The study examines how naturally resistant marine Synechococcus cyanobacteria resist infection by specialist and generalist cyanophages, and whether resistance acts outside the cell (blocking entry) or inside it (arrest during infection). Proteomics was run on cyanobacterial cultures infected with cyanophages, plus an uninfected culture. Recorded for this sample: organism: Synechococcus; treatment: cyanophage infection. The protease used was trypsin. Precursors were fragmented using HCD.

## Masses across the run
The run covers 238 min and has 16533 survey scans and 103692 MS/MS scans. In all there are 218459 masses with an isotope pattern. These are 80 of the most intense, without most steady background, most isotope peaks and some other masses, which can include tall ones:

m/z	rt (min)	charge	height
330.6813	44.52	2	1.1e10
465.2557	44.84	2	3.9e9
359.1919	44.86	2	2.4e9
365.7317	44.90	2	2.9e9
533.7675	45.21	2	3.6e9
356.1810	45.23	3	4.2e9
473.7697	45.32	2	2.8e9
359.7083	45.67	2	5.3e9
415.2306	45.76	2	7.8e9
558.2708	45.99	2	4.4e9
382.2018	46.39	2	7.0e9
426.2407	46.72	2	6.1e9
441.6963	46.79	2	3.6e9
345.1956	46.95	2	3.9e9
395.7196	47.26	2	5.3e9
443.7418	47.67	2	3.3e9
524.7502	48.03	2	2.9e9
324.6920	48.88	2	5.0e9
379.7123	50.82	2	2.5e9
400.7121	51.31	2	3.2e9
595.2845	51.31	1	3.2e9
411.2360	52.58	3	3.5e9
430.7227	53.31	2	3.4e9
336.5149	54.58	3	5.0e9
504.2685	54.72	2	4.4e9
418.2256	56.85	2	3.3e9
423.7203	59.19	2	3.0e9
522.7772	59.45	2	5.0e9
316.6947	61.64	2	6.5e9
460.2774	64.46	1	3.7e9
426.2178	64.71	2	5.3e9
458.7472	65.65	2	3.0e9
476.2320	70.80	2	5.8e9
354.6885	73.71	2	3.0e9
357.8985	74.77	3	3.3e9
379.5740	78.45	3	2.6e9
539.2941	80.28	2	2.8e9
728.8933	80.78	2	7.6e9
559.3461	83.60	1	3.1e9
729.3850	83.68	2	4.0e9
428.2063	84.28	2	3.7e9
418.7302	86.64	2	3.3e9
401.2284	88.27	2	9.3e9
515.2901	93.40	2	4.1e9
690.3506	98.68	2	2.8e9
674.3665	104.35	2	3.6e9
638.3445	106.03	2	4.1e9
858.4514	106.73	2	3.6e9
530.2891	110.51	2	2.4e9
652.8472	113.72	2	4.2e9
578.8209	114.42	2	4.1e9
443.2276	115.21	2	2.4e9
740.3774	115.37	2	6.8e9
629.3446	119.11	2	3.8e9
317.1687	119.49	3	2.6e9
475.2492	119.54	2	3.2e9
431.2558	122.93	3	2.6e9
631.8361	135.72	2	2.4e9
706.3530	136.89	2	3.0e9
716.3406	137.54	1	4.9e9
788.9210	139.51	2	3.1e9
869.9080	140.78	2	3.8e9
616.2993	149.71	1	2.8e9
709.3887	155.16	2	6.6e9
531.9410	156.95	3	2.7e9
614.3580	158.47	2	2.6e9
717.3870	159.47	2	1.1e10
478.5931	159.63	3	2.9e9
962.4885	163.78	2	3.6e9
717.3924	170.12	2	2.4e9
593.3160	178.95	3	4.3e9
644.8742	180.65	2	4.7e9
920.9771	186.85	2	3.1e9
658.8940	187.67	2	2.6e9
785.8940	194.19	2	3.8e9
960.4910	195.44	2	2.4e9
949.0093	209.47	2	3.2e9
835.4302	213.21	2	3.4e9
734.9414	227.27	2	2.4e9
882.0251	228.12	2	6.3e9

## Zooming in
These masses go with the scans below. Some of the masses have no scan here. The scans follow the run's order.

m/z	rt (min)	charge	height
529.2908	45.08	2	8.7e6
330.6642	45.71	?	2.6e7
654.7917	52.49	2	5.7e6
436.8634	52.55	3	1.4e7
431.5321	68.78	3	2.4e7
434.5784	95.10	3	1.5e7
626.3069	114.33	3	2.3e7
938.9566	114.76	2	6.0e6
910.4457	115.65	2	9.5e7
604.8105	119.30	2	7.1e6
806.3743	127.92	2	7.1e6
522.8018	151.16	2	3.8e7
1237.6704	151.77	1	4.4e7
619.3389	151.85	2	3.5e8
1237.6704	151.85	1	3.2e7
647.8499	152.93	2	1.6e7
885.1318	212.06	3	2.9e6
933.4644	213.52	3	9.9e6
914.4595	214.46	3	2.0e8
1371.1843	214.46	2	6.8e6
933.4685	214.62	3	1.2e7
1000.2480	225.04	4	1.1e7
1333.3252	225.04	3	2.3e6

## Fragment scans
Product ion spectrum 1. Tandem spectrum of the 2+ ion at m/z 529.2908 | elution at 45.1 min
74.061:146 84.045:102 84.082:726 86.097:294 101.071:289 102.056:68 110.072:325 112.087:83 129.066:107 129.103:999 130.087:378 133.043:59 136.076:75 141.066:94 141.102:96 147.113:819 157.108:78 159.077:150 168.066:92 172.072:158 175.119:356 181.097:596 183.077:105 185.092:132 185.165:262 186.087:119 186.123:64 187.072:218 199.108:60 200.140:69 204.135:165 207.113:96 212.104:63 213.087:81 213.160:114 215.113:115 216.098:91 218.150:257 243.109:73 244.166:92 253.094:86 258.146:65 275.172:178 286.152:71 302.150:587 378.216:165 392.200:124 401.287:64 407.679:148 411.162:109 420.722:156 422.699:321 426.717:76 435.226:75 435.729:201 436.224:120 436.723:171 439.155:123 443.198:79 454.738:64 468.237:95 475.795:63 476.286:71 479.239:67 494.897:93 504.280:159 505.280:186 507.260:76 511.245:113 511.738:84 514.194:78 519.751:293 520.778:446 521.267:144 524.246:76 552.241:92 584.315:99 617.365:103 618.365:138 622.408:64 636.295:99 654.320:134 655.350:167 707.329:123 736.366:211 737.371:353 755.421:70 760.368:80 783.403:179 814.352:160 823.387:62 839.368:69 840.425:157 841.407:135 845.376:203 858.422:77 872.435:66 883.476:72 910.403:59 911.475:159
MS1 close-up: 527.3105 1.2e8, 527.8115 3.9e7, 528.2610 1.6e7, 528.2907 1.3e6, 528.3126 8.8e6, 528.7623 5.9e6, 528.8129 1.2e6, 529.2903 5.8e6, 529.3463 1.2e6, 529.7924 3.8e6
Interpreted peaks: 147.113 = y1, 218.150 = y2, 275.172 = y3, 584.315 = b5, 655.350 = b6, 783.403 = b7, 840.425 = b8, 420.722 = b8^2, 911.475 = b9, 129.103 = y1-H2O, 130.087 = y1-NH3, 200.140 = y2-H2O, 258.146 = y3-NH3, 883.476 = y9-H2O, 755.421 = a7, 520.778 = precursor-NH3^2, 84.045 = immonium E-H2O, 84.082 = immonium K-NH3, 86.097 = immonium L/I, 101.071 = immonium Q, 102.056 = immonium E, 112.087 = immonium R-NH3
Sequences that fit: {"RQEGLAQGAK": "99%"}

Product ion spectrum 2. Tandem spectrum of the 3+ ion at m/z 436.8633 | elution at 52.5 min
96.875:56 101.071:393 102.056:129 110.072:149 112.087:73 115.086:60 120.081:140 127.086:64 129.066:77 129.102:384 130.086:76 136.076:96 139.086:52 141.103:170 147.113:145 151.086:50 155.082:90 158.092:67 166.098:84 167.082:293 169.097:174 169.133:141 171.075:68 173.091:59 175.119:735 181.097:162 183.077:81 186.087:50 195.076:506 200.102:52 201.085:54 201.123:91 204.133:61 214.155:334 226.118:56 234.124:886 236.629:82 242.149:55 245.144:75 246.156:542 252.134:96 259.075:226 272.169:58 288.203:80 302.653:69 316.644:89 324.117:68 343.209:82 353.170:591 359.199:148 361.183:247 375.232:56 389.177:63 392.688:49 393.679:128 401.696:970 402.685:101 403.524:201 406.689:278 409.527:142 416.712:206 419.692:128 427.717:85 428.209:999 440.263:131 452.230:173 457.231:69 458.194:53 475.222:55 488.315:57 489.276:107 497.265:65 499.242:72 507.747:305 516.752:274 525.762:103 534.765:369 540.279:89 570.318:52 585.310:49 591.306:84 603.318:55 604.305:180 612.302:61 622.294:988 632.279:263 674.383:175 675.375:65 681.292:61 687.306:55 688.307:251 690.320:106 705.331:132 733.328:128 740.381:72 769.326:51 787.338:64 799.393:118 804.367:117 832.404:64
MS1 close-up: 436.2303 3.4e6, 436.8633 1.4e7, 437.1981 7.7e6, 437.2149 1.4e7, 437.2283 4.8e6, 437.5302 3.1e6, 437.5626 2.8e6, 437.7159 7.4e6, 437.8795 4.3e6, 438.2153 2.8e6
Interpreted peaks: 175.119 = y1, 246.156 = y2, 361.183 = y3, 181.097 = y3^2, 489.276 = y4, 245.144 = y4^2, 604.305 = y5, 302.653 = y5^2, 359.199 = y6^2, 416.712 = y7^2, 452.230 = y8^2, 516.752 = y9^2, 158.092 = y1-NH3, 236.629 = y4-NH3^2, 507.747 = y9-H2O^2, 259.075 = b2-H2O, 102.056 = a1, 112.087 = immonium R-NH3
Sequences that fit: {"EM[Oxidation]EADLDKDAR": "99%"}

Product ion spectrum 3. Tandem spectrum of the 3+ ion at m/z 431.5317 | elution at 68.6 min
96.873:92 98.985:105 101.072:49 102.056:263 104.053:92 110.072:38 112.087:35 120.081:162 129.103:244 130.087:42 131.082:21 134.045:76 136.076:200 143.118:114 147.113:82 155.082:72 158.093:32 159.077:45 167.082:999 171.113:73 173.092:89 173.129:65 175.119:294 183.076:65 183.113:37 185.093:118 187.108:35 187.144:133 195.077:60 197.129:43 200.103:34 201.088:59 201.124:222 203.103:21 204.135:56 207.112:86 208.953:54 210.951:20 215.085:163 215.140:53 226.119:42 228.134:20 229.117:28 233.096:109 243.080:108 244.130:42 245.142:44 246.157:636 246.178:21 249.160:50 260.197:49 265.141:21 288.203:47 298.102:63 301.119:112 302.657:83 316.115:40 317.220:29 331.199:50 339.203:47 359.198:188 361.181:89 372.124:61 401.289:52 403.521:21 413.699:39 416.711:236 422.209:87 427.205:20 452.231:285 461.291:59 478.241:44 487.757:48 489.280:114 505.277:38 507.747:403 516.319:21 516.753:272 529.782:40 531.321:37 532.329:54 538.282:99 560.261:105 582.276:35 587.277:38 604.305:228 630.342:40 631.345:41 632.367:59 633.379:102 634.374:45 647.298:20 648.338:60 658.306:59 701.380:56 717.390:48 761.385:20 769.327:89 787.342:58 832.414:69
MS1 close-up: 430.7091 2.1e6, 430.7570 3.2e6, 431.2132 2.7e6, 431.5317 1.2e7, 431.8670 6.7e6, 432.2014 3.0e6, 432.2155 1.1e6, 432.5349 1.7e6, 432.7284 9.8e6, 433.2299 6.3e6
Relative to scan 2, the neutral mass is about 15.99 Da lighter. The peaks in common include scan 2's y4, y4^2, y5, y5^2, y6^2, y7^2, y8^2 and y9^2.
Interpreted peaks: 175.119 = y1, 246.157 = y2, 361.181 = y3, 489.280 = y4, 245.142 = y4^2, 604.305 = y5, 302.657 = y5^2, 717.390 = y6, 359.198 = y6^2, 832.414 = y7, 416.711 = y7^2, 452.231 = y8^2, 516.753 = y9^2, 582.276 = y10^2, 158.093 = y1-NH3, 587.277 = y5-NH3, 507.747 = y9-H2O^2, 243.080 = b2-H2O, 372.124 = b3-H2O, 102.056 = a1, 233.096 = a2, 298.102 = int. EAD-H2O, 316.115 = int. EAD, 104.053 = immonium M, 112.087 = immonium R-NH3
Sequences that fit: {"EMEADLDKDAR": "99%"}

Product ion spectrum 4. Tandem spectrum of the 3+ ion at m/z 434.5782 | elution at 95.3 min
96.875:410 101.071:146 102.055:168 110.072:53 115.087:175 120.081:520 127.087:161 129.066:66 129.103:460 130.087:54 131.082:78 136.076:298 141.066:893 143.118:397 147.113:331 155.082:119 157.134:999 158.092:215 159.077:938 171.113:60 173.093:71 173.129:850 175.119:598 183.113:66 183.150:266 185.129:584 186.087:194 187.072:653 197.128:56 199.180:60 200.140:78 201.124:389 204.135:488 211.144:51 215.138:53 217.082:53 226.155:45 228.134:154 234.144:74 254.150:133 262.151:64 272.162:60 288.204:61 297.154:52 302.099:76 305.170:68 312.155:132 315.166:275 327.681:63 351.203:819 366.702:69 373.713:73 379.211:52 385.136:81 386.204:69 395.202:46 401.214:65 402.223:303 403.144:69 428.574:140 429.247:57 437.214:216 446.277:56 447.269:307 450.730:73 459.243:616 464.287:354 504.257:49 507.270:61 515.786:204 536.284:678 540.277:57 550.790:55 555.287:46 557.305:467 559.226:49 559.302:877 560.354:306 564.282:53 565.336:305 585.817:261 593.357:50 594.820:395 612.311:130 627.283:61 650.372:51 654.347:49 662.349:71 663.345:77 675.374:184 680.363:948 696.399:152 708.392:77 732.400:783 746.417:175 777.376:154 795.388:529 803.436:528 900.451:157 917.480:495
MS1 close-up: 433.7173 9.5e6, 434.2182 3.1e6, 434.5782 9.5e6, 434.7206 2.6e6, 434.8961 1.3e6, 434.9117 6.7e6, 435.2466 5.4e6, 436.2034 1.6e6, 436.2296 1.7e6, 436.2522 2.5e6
Interpreted peaks: 175.119 = y1, 447.269 = y4, 560.354 = y5, 675.374 = y6, 732.400 = y7, 366.702 = y7^2, 803.436 = y8, 402.223 = y8^2, 917.480 = y9, 459.243 = y9^2, 515.786 = y10^2, 559.302 = y11^2, 594.820 = y12^2, 185.129 = b2, 272.162 = b3, 158.092 = y1-NH3, 900.451 = y9-NH3, 450.730 = y9-NH3^2, 507.270 = y10-NH3^2, 550.790 = y11-NH3^2, 585.817 = y12-H2O^2, 254.150 = b3-H2O, 157.134 = a2, 428.574 = precursor-H2O^3, 297.154 = int. SLN-H2O, 315.166 = int. SLN, 386.204 = int. ASLN
Sequences that fit: {"LASLNAGDLSGKR": "99%"}

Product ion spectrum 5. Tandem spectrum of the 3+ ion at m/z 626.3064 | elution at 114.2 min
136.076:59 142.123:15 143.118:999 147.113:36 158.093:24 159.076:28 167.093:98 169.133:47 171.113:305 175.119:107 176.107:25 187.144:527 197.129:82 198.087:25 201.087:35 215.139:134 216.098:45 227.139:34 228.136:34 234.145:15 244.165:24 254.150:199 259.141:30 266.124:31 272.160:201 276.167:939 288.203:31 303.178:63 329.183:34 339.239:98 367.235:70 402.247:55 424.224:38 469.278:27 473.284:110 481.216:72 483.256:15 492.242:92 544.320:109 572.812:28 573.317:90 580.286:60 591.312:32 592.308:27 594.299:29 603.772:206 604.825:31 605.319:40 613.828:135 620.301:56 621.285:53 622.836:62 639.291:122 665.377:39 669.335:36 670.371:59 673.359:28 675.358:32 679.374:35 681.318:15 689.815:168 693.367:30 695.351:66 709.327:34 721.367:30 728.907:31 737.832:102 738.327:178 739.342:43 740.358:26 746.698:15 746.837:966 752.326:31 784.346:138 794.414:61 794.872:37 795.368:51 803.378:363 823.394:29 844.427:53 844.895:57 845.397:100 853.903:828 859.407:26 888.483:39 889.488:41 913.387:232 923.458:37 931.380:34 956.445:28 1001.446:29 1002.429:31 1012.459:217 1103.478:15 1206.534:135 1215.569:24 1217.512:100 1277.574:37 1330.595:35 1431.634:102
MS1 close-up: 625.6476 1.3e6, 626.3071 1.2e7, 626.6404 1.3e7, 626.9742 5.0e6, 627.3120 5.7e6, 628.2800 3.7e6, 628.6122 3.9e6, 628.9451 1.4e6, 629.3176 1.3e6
Interpreted peaks: 175.119 = y1, 276.167 = y2, 492.242 = y4, 621.285 = y5, 784.346 = y6, 913.387 = y7, 1012.459 = y8, 1206.534 = y9, 603.772 = y9^2, 1277.574 = y10, 639.291 = y10^2, 689.815 = y11^2, 746.837 = y12^2, 803.378 = y13^2, 853.903 = y14^2, 171.113 = b2, 272.160 = b3, 158.093 = y1-NH3, 259.141 = y2-NH3, 737.832 = y12-H2O^2, 738.327 = y12-NH3^2, 794.872 = y13-NH3^2, 844.895 = y14-H2O^2, 845.397 = y14-NH3^2, 254.150 = b3-H2O, 367.235 = b4-H2O, 424.224 = b8-H2O^2, 143.118 = a2, 244.165 = a3, 620.301 = precursor-H2O^3, 187.144 = int. IT-CO, 197.129 = int. IT-H2O, 198.087 = int. NT-H2O, 215.139 = int. IT, 216.098 = int. NT, 228.136 = int. IN, 266.124 = int. AH[Carbamidomethyl], 329.183 = int. TIN, 481.216 = int. NTAH[Carbamidomethyl], 136.076 = immonium Y, 795.368 = y13-NH3^2 iso1
Sequences that fit: {"GITINTAH[Carbamidomethyl]VEYETDTR": "90%"}

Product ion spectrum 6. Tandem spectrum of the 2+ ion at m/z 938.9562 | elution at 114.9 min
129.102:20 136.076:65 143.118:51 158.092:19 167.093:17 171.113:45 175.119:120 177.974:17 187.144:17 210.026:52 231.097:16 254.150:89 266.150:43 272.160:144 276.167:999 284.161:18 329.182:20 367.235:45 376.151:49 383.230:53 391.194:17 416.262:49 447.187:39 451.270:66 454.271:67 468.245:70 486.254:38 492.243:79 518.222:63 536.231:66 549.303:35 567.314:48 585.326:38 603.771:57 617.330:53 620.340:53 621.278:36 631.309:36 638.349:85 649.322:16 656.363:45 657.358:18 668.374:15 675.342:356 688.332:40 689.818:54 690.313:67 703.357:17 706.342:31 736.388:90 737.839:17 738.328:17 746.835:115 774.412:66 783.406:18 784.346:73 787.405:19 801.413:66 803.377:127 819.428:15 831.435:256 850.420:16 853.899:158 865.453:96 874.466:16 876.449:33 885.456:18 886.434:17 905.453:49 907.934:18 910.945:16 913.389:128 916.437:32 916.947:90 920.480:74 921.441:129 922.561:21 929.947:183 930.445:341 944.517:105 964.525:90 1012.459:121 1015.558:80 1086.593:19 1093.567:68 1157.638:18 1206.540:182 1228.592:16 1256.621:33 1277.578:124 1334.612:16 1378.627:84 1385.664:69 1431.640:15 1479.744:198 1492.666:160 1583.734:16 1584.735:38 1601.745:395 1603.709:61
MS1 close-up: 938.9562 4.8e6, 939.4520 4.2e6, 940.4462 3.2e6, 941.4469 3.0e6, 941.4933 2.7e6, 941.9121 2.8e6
The same neutral mass as scan 5, in a different charge state. Recurring here: that scan's y8, y9, y9^2, y10, y11^2, y12^2, y13^2 and y14^2.
Interpreted peaks: 175.119 = y1, 276.167 = y2, 391.194 = y3, 492.243 = y4, 621.278 = y5, 784.346 = y6, 913.389 = y7, 1012.459 = y8, 1206.540 = y9, 603.771 = y9^2, 1277.578 = y10, 1378.627 = y11, 689.818 = y11^2, 1492.666 = y12, 746.835 = y12^2, 803.377 = y13^2, 853.899 = y14^2, 171.113 = b2, 272.160 = b3, 865.453 = b8, 964.525 = b9, 1093.567 = b10, 1256.621 = b11, 1385.664 = b12, 1601.745 = b14, 158.092 = y1-NH3, 737.839 = y12-H2O^2, 738.328 = y12-NH3^2, 254.150 = b3-H2O, 367.235 = b4-H2O, 1583.734 = b14-H2O, 1584.735 = b14-NH3, 143.118 = a2, 929.947 = precursor-H2O^2, 930.445 = precursor-NH3^2, 231.097 = int. ET, 329.182 = int. TIN, 136.076 = immonium Y, 690.313 = y11^2 iso1
Sequences that fit: {"GITINTAH[Carbamidomethyl]VEYETDTR": "90%"}

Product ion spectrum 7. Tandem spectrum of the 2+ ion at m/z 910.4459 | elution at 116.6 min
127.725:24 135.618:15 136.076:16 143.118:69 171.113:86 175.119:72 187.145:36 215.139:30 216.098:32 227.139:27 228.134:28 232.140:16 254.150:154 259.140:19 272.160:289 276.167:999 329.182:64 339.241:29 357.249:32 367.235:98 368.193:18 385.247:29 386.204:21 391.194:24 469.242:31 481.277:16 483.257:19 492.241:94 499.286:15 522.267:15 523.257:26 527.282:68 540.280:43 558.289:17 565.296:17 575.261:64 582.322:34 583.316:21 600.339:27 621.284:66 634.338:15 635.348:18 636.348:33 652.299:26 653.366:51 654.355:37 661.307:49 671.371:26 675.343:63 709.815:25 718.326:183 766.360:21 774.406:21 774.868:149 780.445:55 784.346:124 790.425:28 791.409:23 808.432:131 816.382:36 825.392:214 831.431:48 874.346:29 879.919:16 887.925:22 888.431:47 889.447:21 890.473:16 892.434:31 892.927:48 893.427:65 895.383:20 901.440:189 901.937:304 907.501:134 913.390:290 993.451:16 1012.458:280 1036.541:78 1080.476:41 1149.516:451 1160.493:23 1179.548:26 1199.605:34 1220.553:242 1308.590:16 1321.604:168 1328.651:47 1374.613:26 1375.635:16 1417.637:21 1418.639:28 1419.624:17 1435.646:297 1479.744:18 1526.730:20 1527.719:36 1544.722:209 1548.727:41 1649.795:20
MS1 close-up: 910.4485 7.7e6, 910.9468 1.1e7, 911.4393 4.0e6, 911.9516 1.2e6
Against scan 5, the neutral mass is about 57.02 Da lighter. Recurring here: scan 5's b3, y1, y2, y4, y5, y6, y7 and y8. Moved by the same mass, divided by the ion's charge: that scan's y9 to 1149.516, y9^2 to 575.261, y10 to 1220.553, y11^2 to 661.307, y12^2 to 718.326.
Interpreted peaks: 175.119 = y1, 276.167 = y2, 391.194 = y3, 492.241 = y4, 621.284 = y5, 784.346 = y6, 913.390 = y7, 1012.458 = y8, 1149.516 = y9, 575.261 = y9^2, 1220.553 = y10, 1321.604 = y11, 661.307 = y11^2, 1435.646 = y12, 718.326 = y12^2, 1548.727 = y13, 774.868 = y13^2, 825.392 = y14^2, 171.113 = b2, 272.160 = b3, 385.247 = b4, 499.286 = b5, 600.339 = b6, 671.371 = b7, 808.432 = b8, 907.501 = b9, 1036.541 = b10, 1199.605 = b11, 1328.651 = b12, 1544.722 = b14, 259.140 = y2-NH3, 895.383 = y7-H2O, 652.299 = y11-H2O^2, 1417.637 = y12-H2O, 709.815 = y12-NH3^2, 766.360 = y13-NH3^2, 816.382 = y14-H2O^2, 254.150 = b3-H2O, 367.235 = b4-H2O, 481.277 = b5-H2O, 582.322 = b6-H2O, 653.366 = b7-H2O, 790.425 = b8-H2O, 791.409 = b8-NH3, 890.473 = b9-NH3, 143.118 = a2, 357.249 = a4, 901.440 = precursor-H2O^2, 901.937 = precursor-NH3^2, 187.145 = int. IT-CO, 215.139 = int. IT, 216.098 = int. NT, 228.134 = int. IN, 329.182 = int. TIN, 136.076 = immonium Y, 1418.639 = y12-H2O iso1
Sequences that fit: {"GITINTAHVEYETDTR": "99%"}

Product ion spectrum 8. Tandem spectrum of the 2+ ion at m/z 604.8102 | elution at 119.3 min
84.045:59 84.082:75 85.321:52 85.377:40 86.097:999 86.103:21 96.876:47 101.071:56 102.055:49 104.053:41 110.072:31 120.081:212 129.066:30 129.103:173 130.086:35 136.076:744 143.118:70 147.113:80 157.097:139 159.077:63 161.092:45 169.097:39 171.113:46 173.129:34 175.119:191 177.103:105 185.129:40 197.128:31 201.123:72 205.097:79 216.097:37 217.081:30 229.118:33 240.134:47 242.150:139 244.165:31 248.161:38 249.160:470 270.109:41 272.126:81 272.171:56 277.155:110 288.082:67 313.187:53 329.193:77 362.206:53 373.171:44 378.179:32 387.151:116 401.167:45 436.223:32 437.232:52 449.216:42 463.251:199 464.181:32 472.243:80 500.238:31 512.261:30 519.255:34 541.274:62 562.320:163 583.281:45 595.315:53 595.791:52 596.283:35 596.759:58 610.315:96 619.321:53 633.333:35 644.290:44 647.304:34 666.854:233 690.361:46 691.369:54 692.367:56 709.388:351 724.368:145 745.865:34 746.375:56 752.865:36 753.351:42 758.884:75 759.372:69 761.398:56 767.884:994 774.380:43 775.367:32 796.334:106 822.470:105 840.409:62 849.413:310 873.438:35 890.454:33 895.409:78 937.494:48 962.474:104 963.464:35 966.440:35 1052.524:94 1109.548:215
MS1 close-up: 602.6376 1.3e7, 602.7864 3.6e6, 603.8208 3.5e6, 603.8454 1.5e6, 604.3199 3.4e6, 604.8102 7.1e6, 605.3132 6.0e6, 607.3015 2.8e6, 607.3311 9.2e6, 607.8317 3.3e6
Interpreted peaks: 147.113 = y1, 248.161 = y2, 362.206 = y3, 463.251 = y4, 562.320 = y5, 709.388 = y6, 822.470 = y7, 937.494 = y8, 1052.524 = y9, 1109.548 = y10, 157.097 = b2, 272.126 = b3, 387.151 = b4, 500.238 = b5, 647.304 = b6, 746.375 = b7, 130.086 = y1-NH3, 692.367 = y6-NH3, 129.103 = a2, 472.243 = a5, 288.082 = int. GDD, 401.167 = int. GDDL, 84.082 = immonium K-NH3, 86.097 = immonium L/I, 120.081 = immonium F
Sequences that fit: {"VGDDLFVTNTK": "99%"}

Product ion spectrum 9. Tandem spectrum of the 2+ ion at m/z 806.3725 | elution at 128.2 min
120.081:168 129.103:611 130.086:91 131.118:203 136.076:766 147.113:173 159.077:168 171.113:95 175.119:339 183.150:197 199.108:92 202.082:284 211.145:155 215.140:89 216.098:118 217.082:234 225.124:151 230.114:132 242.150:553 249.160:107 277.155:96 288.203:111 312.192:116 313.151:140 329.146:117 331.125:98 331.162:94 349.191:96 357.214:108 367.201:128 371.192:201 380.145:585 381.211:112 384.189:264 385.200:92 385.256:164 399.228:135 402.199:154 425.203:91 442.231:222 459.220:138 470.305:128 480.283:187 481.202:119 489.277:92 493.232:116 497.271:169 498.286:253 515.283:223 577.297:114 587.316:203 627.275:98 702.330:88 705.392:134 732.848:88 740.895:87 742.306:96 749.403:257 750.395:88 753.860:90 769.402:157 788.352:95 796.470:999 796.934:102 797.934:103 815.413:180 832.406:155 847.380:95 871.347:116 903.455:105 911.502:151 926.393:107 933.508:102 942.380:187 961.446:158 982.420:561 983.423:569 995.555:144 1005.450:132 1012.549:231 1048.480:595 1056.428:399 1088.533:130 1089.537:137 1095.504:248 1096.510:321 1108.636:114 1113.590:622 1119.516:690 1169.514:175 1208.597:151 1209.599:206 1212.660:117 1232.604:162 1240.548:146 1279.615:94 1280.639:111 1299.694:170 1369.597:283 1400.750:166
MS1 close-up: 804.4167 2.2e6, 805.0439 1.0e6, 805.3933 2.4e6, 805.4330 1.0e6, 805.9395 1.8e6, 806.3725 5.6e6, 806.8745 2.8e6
Interpreted peaks: 147.113 = y1, 832.406 = y7, 961.446 = y8, 1048.480 = y9, 1119.516 = y10, 1232.604 = y11, 217.082 = b2, 380.145 = b3, 493.232 = b4, 129.103 = y1-H2O, 130.086 = y1-NH3, 136.076 = immonium Y
Sequences that fit: {"TDYLASEDDNELVK": "98%"}
Likely co-fragmented peptide: LPTSVTTDPSVQPLR (2+, m/z 805.94): 175.119 = y1, 211.145 = b2, 288.203 = y2, 312.192 = b3, 385.256 = y3, 796.470 = y7, 815.413 = b8, 911.502 = y8, 1012.549 = y9, 1113.590 = y10, 1212.660 = y11, 1299.694 = y12

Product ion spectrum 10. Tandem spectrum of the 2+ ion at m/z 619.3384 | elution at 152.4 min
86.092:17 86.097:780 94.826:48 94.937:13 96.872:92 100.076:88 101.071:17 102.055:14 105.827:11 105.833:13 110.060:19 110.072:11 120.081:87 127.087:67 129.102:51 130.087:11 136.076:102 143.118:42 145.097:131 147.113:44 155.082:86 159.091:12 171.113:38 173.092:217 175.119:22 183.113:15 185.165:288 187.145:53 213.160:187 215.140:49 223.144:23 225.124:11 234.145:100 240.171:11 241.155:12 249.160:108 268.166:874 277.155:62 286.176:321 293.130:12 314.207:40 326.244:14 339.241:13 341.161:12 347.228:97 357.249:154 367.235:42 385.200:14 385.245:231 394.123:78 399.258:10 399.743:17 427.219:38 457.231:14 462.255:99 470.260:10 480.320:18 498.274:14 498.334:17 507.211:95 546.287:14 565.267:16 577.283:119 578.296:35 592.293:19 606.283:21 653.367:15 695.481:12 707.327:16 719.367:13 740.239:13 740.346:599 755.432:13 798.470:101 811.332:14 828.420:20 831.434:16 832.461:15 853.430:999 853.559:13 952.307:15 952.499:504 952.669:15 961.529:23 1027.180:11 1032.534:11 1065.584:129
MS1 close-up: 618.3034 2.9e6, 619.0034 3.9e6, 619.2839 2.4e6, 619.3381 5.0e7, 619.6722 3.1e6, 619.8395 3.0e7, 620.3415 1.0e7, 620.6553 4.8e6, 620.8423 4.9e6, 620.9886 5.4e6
Interpreted peaks: 147.113 = y1, 234.145 = y2, 347.228 = y3, 462.255 = y4, 577.283 = y5, 740.346 = y6, 853.430 = y7, 427.219 = y7^2, 952.499 = y8, 1065.584 = y9, 173.092 = b2, 286.176 = b3, 385.245 = b4, 498.334 = b5, 129.102 = y1-H2O, 130.087 = y1-NH3, 155.082 = b2-H2O, 268.166 = b3-H2O, 367.235 = b4-H2O, 480.320 = b5-H2O, 145.097 = a2, 357.249 = a4, 185.165 = int. LV-CO, 187.145 = int. TL-CO, 213.160 = int. LV, 215.140 = int. TL, 249.160 = int. IY-CO, 277.155 = int. IY, 314.207 = int. TLV, 326.244 = int. LVI, 394.123 = int. YDD, 507.211 = int. IYDD, 86.097 = immonium L/I, 136.076 = immonium Y
Sequences that fit: {"ATLVIYDDLSK": "99%"}

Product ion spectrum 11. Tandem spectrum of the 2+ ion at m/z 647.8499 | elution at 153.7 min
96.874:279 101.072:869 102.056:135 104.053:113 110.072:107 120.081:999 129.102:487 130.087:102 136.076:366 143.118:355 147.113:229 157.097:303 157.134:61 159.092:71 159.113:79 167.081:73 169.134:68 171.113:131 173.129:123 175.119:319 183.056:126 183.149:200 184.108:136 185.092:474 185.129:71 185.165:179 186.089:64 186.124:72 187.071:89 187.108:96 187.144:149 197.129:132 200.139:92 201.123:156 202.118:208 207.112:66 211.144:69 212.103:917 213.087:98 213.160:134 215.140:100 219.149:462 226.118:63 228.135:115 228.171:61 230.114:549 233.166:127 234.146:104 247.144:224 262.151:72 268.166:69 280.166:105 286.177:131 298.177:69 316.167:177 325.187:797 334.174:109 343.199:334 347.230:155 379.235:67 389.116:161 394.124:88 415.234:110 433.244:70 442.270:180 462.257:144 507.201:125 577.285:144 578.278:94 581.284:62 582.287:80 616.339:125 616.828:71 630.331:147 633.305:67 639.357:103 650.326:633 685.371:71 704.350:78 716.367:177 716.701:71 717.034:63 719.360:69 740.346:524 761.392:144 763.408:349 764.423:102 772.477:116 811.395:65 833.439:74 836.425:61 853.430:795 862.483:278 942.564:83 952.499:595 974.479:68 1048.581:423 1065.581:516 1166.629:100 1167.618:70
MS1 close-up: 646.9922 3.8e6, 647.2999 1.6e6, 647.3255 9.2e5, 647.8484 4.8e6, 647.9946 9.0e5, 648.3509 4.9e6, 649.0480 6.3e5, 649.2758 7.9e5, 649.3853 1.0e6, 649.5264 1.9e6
Relative to scan 10, the neutral mass is about 57.02 Da heavier. The peaks in common include scan 10's y2, y3, y4, y5, y6, y7, y8 and y9. Moved by the same mass: scan 10's b2 to 230.114, b3 to 343.199, b4 to 442.270.
Interpreted peaks: 147.113 = y1, 234.146 = y2, 347.230 = y3, 462.257 = y4, 577.285 = y5, 740.346 = y6, 853.430 = y7, 952.499 = y8, 1065.581 = y9, 1166.629 = y10, 230.114 = b2, 343.199 = b3, 442.270 = b4, 833.439 = b7, 129.102 = y1-H2O, 130.087 = y1-NH3, 212.103 = b2-H2O, 325.187 = b3-H2O, 101.072 = a1, 202.118 = a2, 394.124 = int. YDD, 136.076 = immonium Y
Sequences that fit: {"[Carbamidomethyl]-ATLVIYDDLSK": "85%", "none of these": "15%"}

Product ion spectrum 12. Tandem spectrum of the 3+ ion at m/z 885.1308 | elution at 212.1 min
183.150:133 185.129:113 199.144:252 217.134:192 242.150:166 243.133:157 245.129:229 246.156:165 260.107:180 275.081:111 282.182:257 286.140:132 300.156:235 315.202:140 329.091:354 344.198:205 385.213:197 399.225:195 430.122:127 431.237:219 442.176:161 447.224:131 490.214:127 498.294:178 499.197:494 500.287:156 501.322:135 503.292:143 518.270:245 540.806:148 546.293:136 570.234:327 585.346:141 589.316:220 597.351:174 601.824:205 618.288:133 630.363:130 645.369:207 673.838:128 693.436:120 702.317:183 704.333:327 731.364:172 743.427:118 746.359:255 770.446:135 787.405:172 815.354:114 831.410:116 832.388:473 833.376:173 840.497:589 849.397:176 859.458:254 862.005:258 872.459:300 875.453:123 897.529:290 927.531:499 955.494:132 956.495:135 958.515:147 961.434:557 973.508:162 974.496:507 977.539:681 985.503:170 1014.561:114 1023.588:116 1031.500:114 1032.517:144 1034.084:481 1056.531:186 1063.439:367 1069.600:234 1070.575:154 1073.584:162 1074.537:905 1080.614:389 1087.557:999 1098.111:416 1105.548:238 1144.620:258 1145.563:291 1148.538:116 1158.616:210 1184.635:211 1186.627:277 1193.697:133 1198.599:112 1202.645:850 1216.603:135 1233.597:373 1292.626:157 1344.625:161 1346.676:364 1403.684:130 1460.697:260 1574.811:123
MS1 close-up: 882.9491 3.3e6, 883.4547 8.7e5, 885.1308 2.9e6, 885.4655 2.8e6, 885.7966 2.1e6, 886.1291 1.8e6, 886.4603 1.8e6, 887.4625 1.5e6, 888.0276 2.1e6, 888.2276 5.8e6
Interpreted peaks: 501.322 = y5, 630.363 = y6, 840.497 = y8, 927.531 = y9, 1087.557 = y10, 1186.627 = y11, 1346.676 = y12, 673.838 = y12^2, 1403.684 = y13, 1460.697 = y14, 787.405 = y15^2, 693.436 = b7, 1023.588 = b11, 1080.614 = b12, 1193.697 = b13, 1184.635 = y24-H2O^2
Sequences that fit: {"VPALAQLSATAGIGGC[Carbamidomethyl]VC[Carbamidomethyl]SPLEAAALR": "99%"}

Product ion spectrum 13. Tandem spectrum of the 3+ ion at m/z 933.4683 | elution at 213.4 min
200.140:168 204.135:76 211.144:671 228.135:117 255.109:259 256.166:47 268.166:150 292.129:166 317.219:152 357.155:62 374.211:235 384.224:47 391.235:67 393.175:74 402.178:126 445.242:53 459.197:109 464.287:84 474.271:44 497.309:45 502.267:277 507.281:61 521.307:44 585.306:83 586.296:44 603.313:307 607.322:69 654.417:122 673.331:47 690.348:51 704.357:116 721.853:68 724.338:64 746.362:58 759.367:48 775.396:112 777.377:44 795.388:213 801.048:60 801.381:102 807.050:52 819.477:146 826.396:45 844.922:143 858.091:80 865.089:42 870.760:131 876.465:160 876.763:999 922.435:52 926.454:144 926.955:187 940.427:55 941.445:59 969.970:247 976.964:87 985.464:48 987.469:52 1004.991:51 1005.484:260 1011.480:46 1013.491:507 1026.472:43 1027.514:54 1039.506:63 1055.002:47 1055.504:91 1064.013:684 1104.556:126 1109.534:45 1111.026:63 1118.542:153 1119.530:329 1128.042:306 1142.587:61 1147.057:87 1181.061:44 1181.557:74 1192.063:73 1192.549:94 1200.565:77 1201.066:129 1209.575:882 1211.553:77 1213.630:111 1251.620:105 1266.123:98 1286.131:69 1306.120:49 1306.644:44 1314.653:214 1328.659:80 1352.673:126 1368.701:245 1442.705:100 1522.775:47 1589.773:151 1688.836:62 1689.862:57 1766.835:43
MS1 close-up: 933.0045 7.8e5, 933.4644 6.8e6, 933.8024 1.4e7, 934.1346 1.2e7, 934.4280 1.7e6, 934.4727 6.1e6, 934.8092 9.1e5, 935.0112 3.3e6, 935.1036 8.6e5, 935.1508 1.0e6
Interpreted peaks: 317.219 = y3, 464.287 = y4, 819.477 = y8, 507.281 = y9^2, 1142.587 = y10, 1213.630 = y11, 607.322 = y11^2, 1328.659 = y12, 1442.705 = y13, 721.853 = y13^2, 1589.773 = y14, 795.388 = y14^2, 1688.836 = y15, 844.922 = y15^2, 926.454 = y16^2, 969.970 = y17^2, 1013.491 = y18^2, 1064.013 = y19^2, 1128.042 = y20^2, 1209.575 = y21^2, 1266.123 = y22^2, 1314.653 = y23^2, 876.763 = y23^3, 268.166 = b3, 1055.002 = y19-H2O^2, 1055.504 = y19-NH3^2, 1119.530 = y20-NH3^2, 1200.565 = y21-H2O^2, 1201.066 = y21-NH3^2, 1306.120 = y23-NH3^2, 200.140 = int. NL-CO, 211.144 = int. PI, 228.135 = int. NL, 292.129 = int. YQ, 393.175 = int. YQT, 502.267 = int. PIYQ, 603.313 = int. PIYQT, 690.348 = int. PIYQTS, 926.955 = y16^2 iso1
Sequences that fit: {"AVPIYQTSSYVFNDAEH[Carbamidomethyl]GANLFGLK": "70%", "none of these": "30%"}

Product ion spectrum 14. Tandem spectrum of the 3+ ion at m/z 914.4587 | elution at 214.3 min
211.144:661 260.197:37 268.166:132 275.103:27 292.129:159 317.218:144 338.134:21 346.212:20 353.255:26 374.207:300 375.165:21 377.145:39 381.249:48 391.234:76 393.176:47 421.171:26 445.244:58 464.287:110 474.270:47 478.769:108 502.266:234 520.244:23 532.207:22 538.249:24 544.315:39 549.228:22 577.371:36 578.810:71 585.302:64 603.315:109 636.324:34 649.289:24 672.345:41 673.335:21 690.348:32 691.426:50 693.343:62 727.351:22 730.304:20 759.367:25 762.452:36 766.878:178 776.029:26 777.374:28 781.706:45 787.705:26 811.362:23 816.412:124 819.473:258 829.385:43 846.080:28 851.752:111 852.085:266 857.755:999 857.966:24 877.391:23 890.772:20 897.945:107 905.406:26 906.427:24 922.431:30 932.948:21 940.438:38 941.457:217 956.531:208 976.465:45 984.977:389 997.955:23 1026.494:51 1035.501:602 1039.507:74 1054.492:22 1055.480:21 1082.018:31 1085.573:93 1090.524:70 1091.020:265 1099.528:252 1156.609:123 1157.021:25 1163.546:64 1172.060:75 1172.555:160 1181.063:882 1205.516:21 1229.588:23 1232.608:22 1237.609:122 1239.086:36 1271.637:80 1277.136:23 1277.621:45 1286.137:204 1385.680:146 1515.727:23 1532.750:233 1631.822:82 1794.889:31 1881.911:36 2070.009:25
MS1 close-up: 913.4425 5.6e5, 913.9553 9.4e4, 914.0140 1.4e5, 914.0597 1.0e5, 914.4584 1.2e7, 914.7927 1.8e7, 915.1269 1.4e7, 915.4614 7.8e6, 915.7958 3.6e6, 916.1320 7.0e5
Interpreted peaks: 260.197 = y2, 317.218 = y3, 464.287 = y4, 577.371 = y5, 346.212 = y6^2, 762.452 = y7, 819.473 = y8, 956.531 = y9, 478.769 = y9^2, 1085.573 = y10, 1156.609 = y11, 578.810 = y11^2, 1271.637 = y12, 636.324 = y12^2, 1385.680 = y13, 693.343 = y13^2, 1532.750 = y14, 766.878 = y14^2, 1631.822 = y15, 816.412 = y15^2, 1794.889 = y16, 897.945 = y16^2, 1881.911 = y17, 941.457 = y17^2, 984.977 = y18^2, 2070.009 = y19, 1035.501 = y19^2, 1099.528 = y20^2, 1181.063 = y21^2, 1237.609 = y22^2, 1286.137 = y23^2, 857.755 = y23^3, 268.166 = b3, 381.249 = b4, 544.315 = b5, 1515.727 = y14-NH3, 932.948 = y17-NH3^2, 976.465 = y18-NH3^2, 1026.494 = y19-H2O^2, 1090.524 = y20-H2O^2, 1091.020 = y20-NH3^2, 1172.060 = y21-H2O^2, 1172.555 = y21-NH3^2, 1277.621 = y23-NH3^2, 353.255 = a4, 211.144 = int. PI, 292.129 = int. YQ, 338.134 = int. SSY, 374.207 = int. PIY, 375.165 = int. YQT-H2O, 377.145 = int. FND, 393.176 = int. YQT, 502.266 = int. PIYQ, 603.315 = int. PIYQT, 690.348 = int. PIYQTS
Sequences that fit: {"AVPIYQTSSYVFNDAEHGANLFGLK": "99%"}

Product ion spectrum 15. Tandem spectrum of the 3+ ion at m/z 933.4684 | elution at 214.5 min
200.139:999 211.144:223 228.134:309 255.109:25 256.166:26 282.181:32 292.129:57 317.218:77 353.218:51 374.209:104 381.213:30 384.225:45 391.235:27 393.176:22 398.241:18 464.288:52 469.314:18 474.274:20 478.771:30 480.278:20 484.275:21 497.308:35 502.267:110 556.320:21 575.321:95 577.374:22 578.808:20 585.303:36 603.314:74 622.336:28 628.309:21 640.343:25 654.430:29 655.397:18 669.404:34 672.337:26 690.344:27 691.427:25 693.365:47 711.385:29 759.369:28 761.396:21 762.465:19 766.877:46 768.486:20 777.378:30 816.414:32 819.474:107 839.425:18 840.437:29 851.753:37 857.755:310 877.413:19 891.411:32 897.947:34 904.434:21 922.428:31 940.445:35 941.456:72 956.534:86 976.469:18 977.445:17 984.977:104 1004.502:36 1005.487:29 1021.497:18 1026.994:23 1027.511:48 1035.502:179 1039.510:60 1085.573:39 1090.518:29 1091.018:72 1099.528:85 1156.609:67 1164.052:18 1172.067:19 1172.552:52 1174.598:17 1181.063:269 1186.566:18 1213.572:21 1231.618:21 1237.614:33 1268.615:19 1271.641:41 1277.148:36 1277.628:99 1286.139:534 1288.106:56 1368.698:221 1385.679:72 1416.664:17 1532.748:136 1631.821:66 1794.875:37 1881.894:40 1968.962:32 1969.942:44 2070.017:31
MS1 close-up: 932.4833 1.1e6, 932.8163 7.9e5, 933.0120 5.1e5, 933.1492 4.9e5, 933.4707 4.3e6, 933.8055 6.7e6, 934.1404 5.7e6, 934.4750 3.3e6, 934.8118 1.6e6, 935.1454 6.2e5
Relative to scan 14, the neutral mass is about 57.03 Da heavier. Recurring here: that scan's y18^2, y19, y19^2, y20^2, y21^2, y22^2, y23^2 and y23^3.
Interpreted peaks: 317.218 = y3, 464.288 = y4, 577.374 = y5, 691.427 = y6, 762.465 = y7, 819.474 = y8, 956.534 = y9, 478.771 = y9^2, 1085.573 = y10, 1156.609 = y11, 578.808 = y11^2, 1271.641 = y12, 1385.679 = y13, 1532.748 = y14, 766.877 = y14^2, 1631.821 = y15, 816.414 = y15^2, 1794.875 = y16, 897.947 = y16^2, 1881.894 = y17, 941.456 = y17^2, 1968.962 = y18, 984.977 = y18^2, 2070.017 = y19, 1035.502 = y19^2, 1099.528 = y20^2, 1181.063 = y21^2, 1237.614 = y22^2, 1286.139 = y23^2, 857.755 = y23^3, 228.134 = b2, 1004.502 = b9, 976.469 = y18-NH3^2, 1026.994 = y19-NH3^2, 1090.518 = y20-H2O^2, 1091.018 = y20-NH3^2, 1172.067 = y21-H2O^2, 1172.552 = y21-NH3^2, 1277.148 = y23-H2O^2, 1277.628 = y23-NH3^2, 711.385 = b6-H2O, 200.139 = a2, 211.144 = int. PI, 292.129 = int. YQ, 374.209 = int. PIY, 393.176 = int. YQT, 502.267 = int. PIYQ, 603.314 = int. PIYQT, 690.344 = int. PIYQTS
Sequences that fit: {"[Carbamidomethyl]-AVPIYQTSSYVFNDAEHGANLFGLK": "65%", "none of these": "35%"}

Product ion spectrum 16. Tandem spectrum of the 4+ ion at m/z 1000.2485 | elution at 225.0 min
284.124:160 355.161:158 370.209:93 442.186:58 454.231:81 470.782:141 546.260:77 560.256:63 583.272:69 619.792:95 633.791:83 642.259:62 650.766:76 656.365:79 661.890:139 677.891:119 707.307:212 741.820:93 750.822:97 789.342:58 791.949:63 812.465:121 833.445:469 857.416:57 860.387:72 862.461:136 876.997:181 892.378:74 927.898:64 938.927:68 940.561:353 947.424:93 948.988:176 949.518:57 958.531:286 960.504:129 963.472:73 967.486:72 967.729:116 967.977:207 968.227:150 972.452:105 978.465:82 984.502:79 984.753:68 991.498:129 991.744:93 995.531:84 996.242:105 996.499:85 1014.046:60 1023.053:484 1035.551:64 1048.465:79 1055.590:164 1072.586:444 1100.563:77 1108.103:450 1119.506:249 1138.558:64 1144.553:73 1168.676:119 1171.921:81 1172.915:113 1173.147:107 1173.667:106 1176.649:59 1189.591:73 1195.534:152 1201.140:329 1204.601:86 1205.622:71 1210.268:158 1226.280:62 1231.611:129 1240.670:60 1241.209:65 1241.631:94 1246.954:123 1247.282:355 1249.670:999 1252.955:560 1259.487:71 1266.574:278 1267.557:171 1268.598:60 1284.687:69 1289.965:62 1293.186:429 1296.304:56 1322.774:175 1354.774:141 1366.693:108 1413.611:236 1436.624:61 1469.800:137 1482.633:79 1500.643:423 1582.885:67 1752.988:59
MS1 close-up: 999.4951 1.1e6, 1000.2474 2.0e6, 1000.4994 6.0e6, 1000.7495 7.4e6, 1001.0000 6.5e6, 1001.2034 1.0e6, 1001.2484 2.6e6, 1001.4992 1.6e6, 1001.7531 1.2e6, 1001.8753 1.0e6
Interpreted peaks: 656.365 = y6, 812.465 = y7, 940.561 = y8, 470.782 = y8^2, 1055.590 = y9, 1168.676 = y10, 1354.774 = y12, 677.891 = y12^2, 1469.800 = y13, 1582.885 = y14, 791.949 = y14^2, 1752.988 = y16, 876.997 = y16^2, 958.531 = y17^2, 1023.053 = y18^2, 1072.586 = y19^2, 1108.103 = y20^2, 1201.140 = y22^2, 1249.670 = y23^2, 833.445 = y23^3, 1293.186 = y24^2, 862.461 = y24^3, 1366.693 = y25^2, 960.504 = y26^3, 1171.921 = y31^3, 1210.268 = y32^3, 1252.955 = y33^3, 370.209 = b3, 857.416 = b7, 972.452 = b8, 1119.506 = b9, 560.256 = b9^2, 1266.574 = b10, 633.791 = b10^2, 1413.611 = b11, 707.307 = b11^2, 1500.643 = b12, 750.822 = b12^2, 892.378 = b15^2, 927.898 = b16^2, 949.518 = y17-H2O^2, 1014.046 = y18-H2O^2, 1240.670 = y23-H2O^2, 1284.687 = y24-NH3^2, 1482.633 = b12-H2O, 741.820 = b12-H2O^2, 284.124 = int. PGE, 355.161 = int. PGEA, 454.231 = int. PGEAV, 583.272 = int. PGEAVE
Sequences that fit: {"IQQDTDRDFFM[Oxidation]SPGEAVEYGLIDSVIDKRPIQAVE": "99%"}

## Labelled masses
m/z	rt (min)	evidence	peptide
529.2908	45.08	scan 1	RQEGLAQGAK
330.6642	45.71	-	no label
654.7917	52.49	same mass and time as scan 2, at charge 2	EM[Oxidation]EADLDKDAR
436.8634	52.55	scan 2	EM[Oxidation]EADLDKDAR
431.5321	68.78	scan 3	EMEADLDKDAR
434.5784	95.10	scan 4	LASLNAGDLSGKR
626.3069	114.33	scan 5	GITINTAH[Carbamidomethyl]VEYETDTR
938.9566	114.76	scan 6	GITINTAH[Carbamidomethyl]VEYETDTR
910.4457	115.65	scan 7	GITINTAHVEYETDTR
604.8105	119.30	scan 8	VGDDLFVTNTK
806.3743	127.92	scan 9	TDYLASEDDNELVK
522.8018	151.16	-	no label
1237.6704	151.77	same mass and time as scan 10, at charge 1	ATLVIYDDLSK
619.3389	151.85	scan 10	ATLVIYDDLSK
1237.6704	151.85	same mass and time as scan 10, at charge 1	ATLVIYDDLSK
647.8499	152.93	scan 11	[Carbamidomethyl]-ATLVIYDDLSK
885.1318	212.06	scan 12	VPALAQLSATAGIGGC[Carbamidomethyl]VC[Carbamidomethyl]SPLEAAALR
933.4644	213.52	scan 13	AVPIYQTSSYVFNDAEH[Carbamidomethyl]GANLFGLK (uncertain)
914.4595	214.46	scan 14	AVPIYQTSSYVFNDAEHGANLFGLK
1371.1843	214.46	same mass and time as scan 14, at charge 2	AVPIYQTSSYVFNDAEHGANLFGLK
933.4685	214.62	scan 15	[Carbamidomethyl]-AVPIYQTSSYVFNDAEHGANLFGLK (uncertain)
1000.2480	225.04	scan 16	IQQDTDRDFFM[Oxidation]SPGEAVEYGLIDSVIDKRPIQAVE
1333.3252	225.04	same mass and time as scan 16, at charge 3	IQQDTDRDFFM[Oxidation]SPGEAVEYGLIDSVIDKRPIQAVE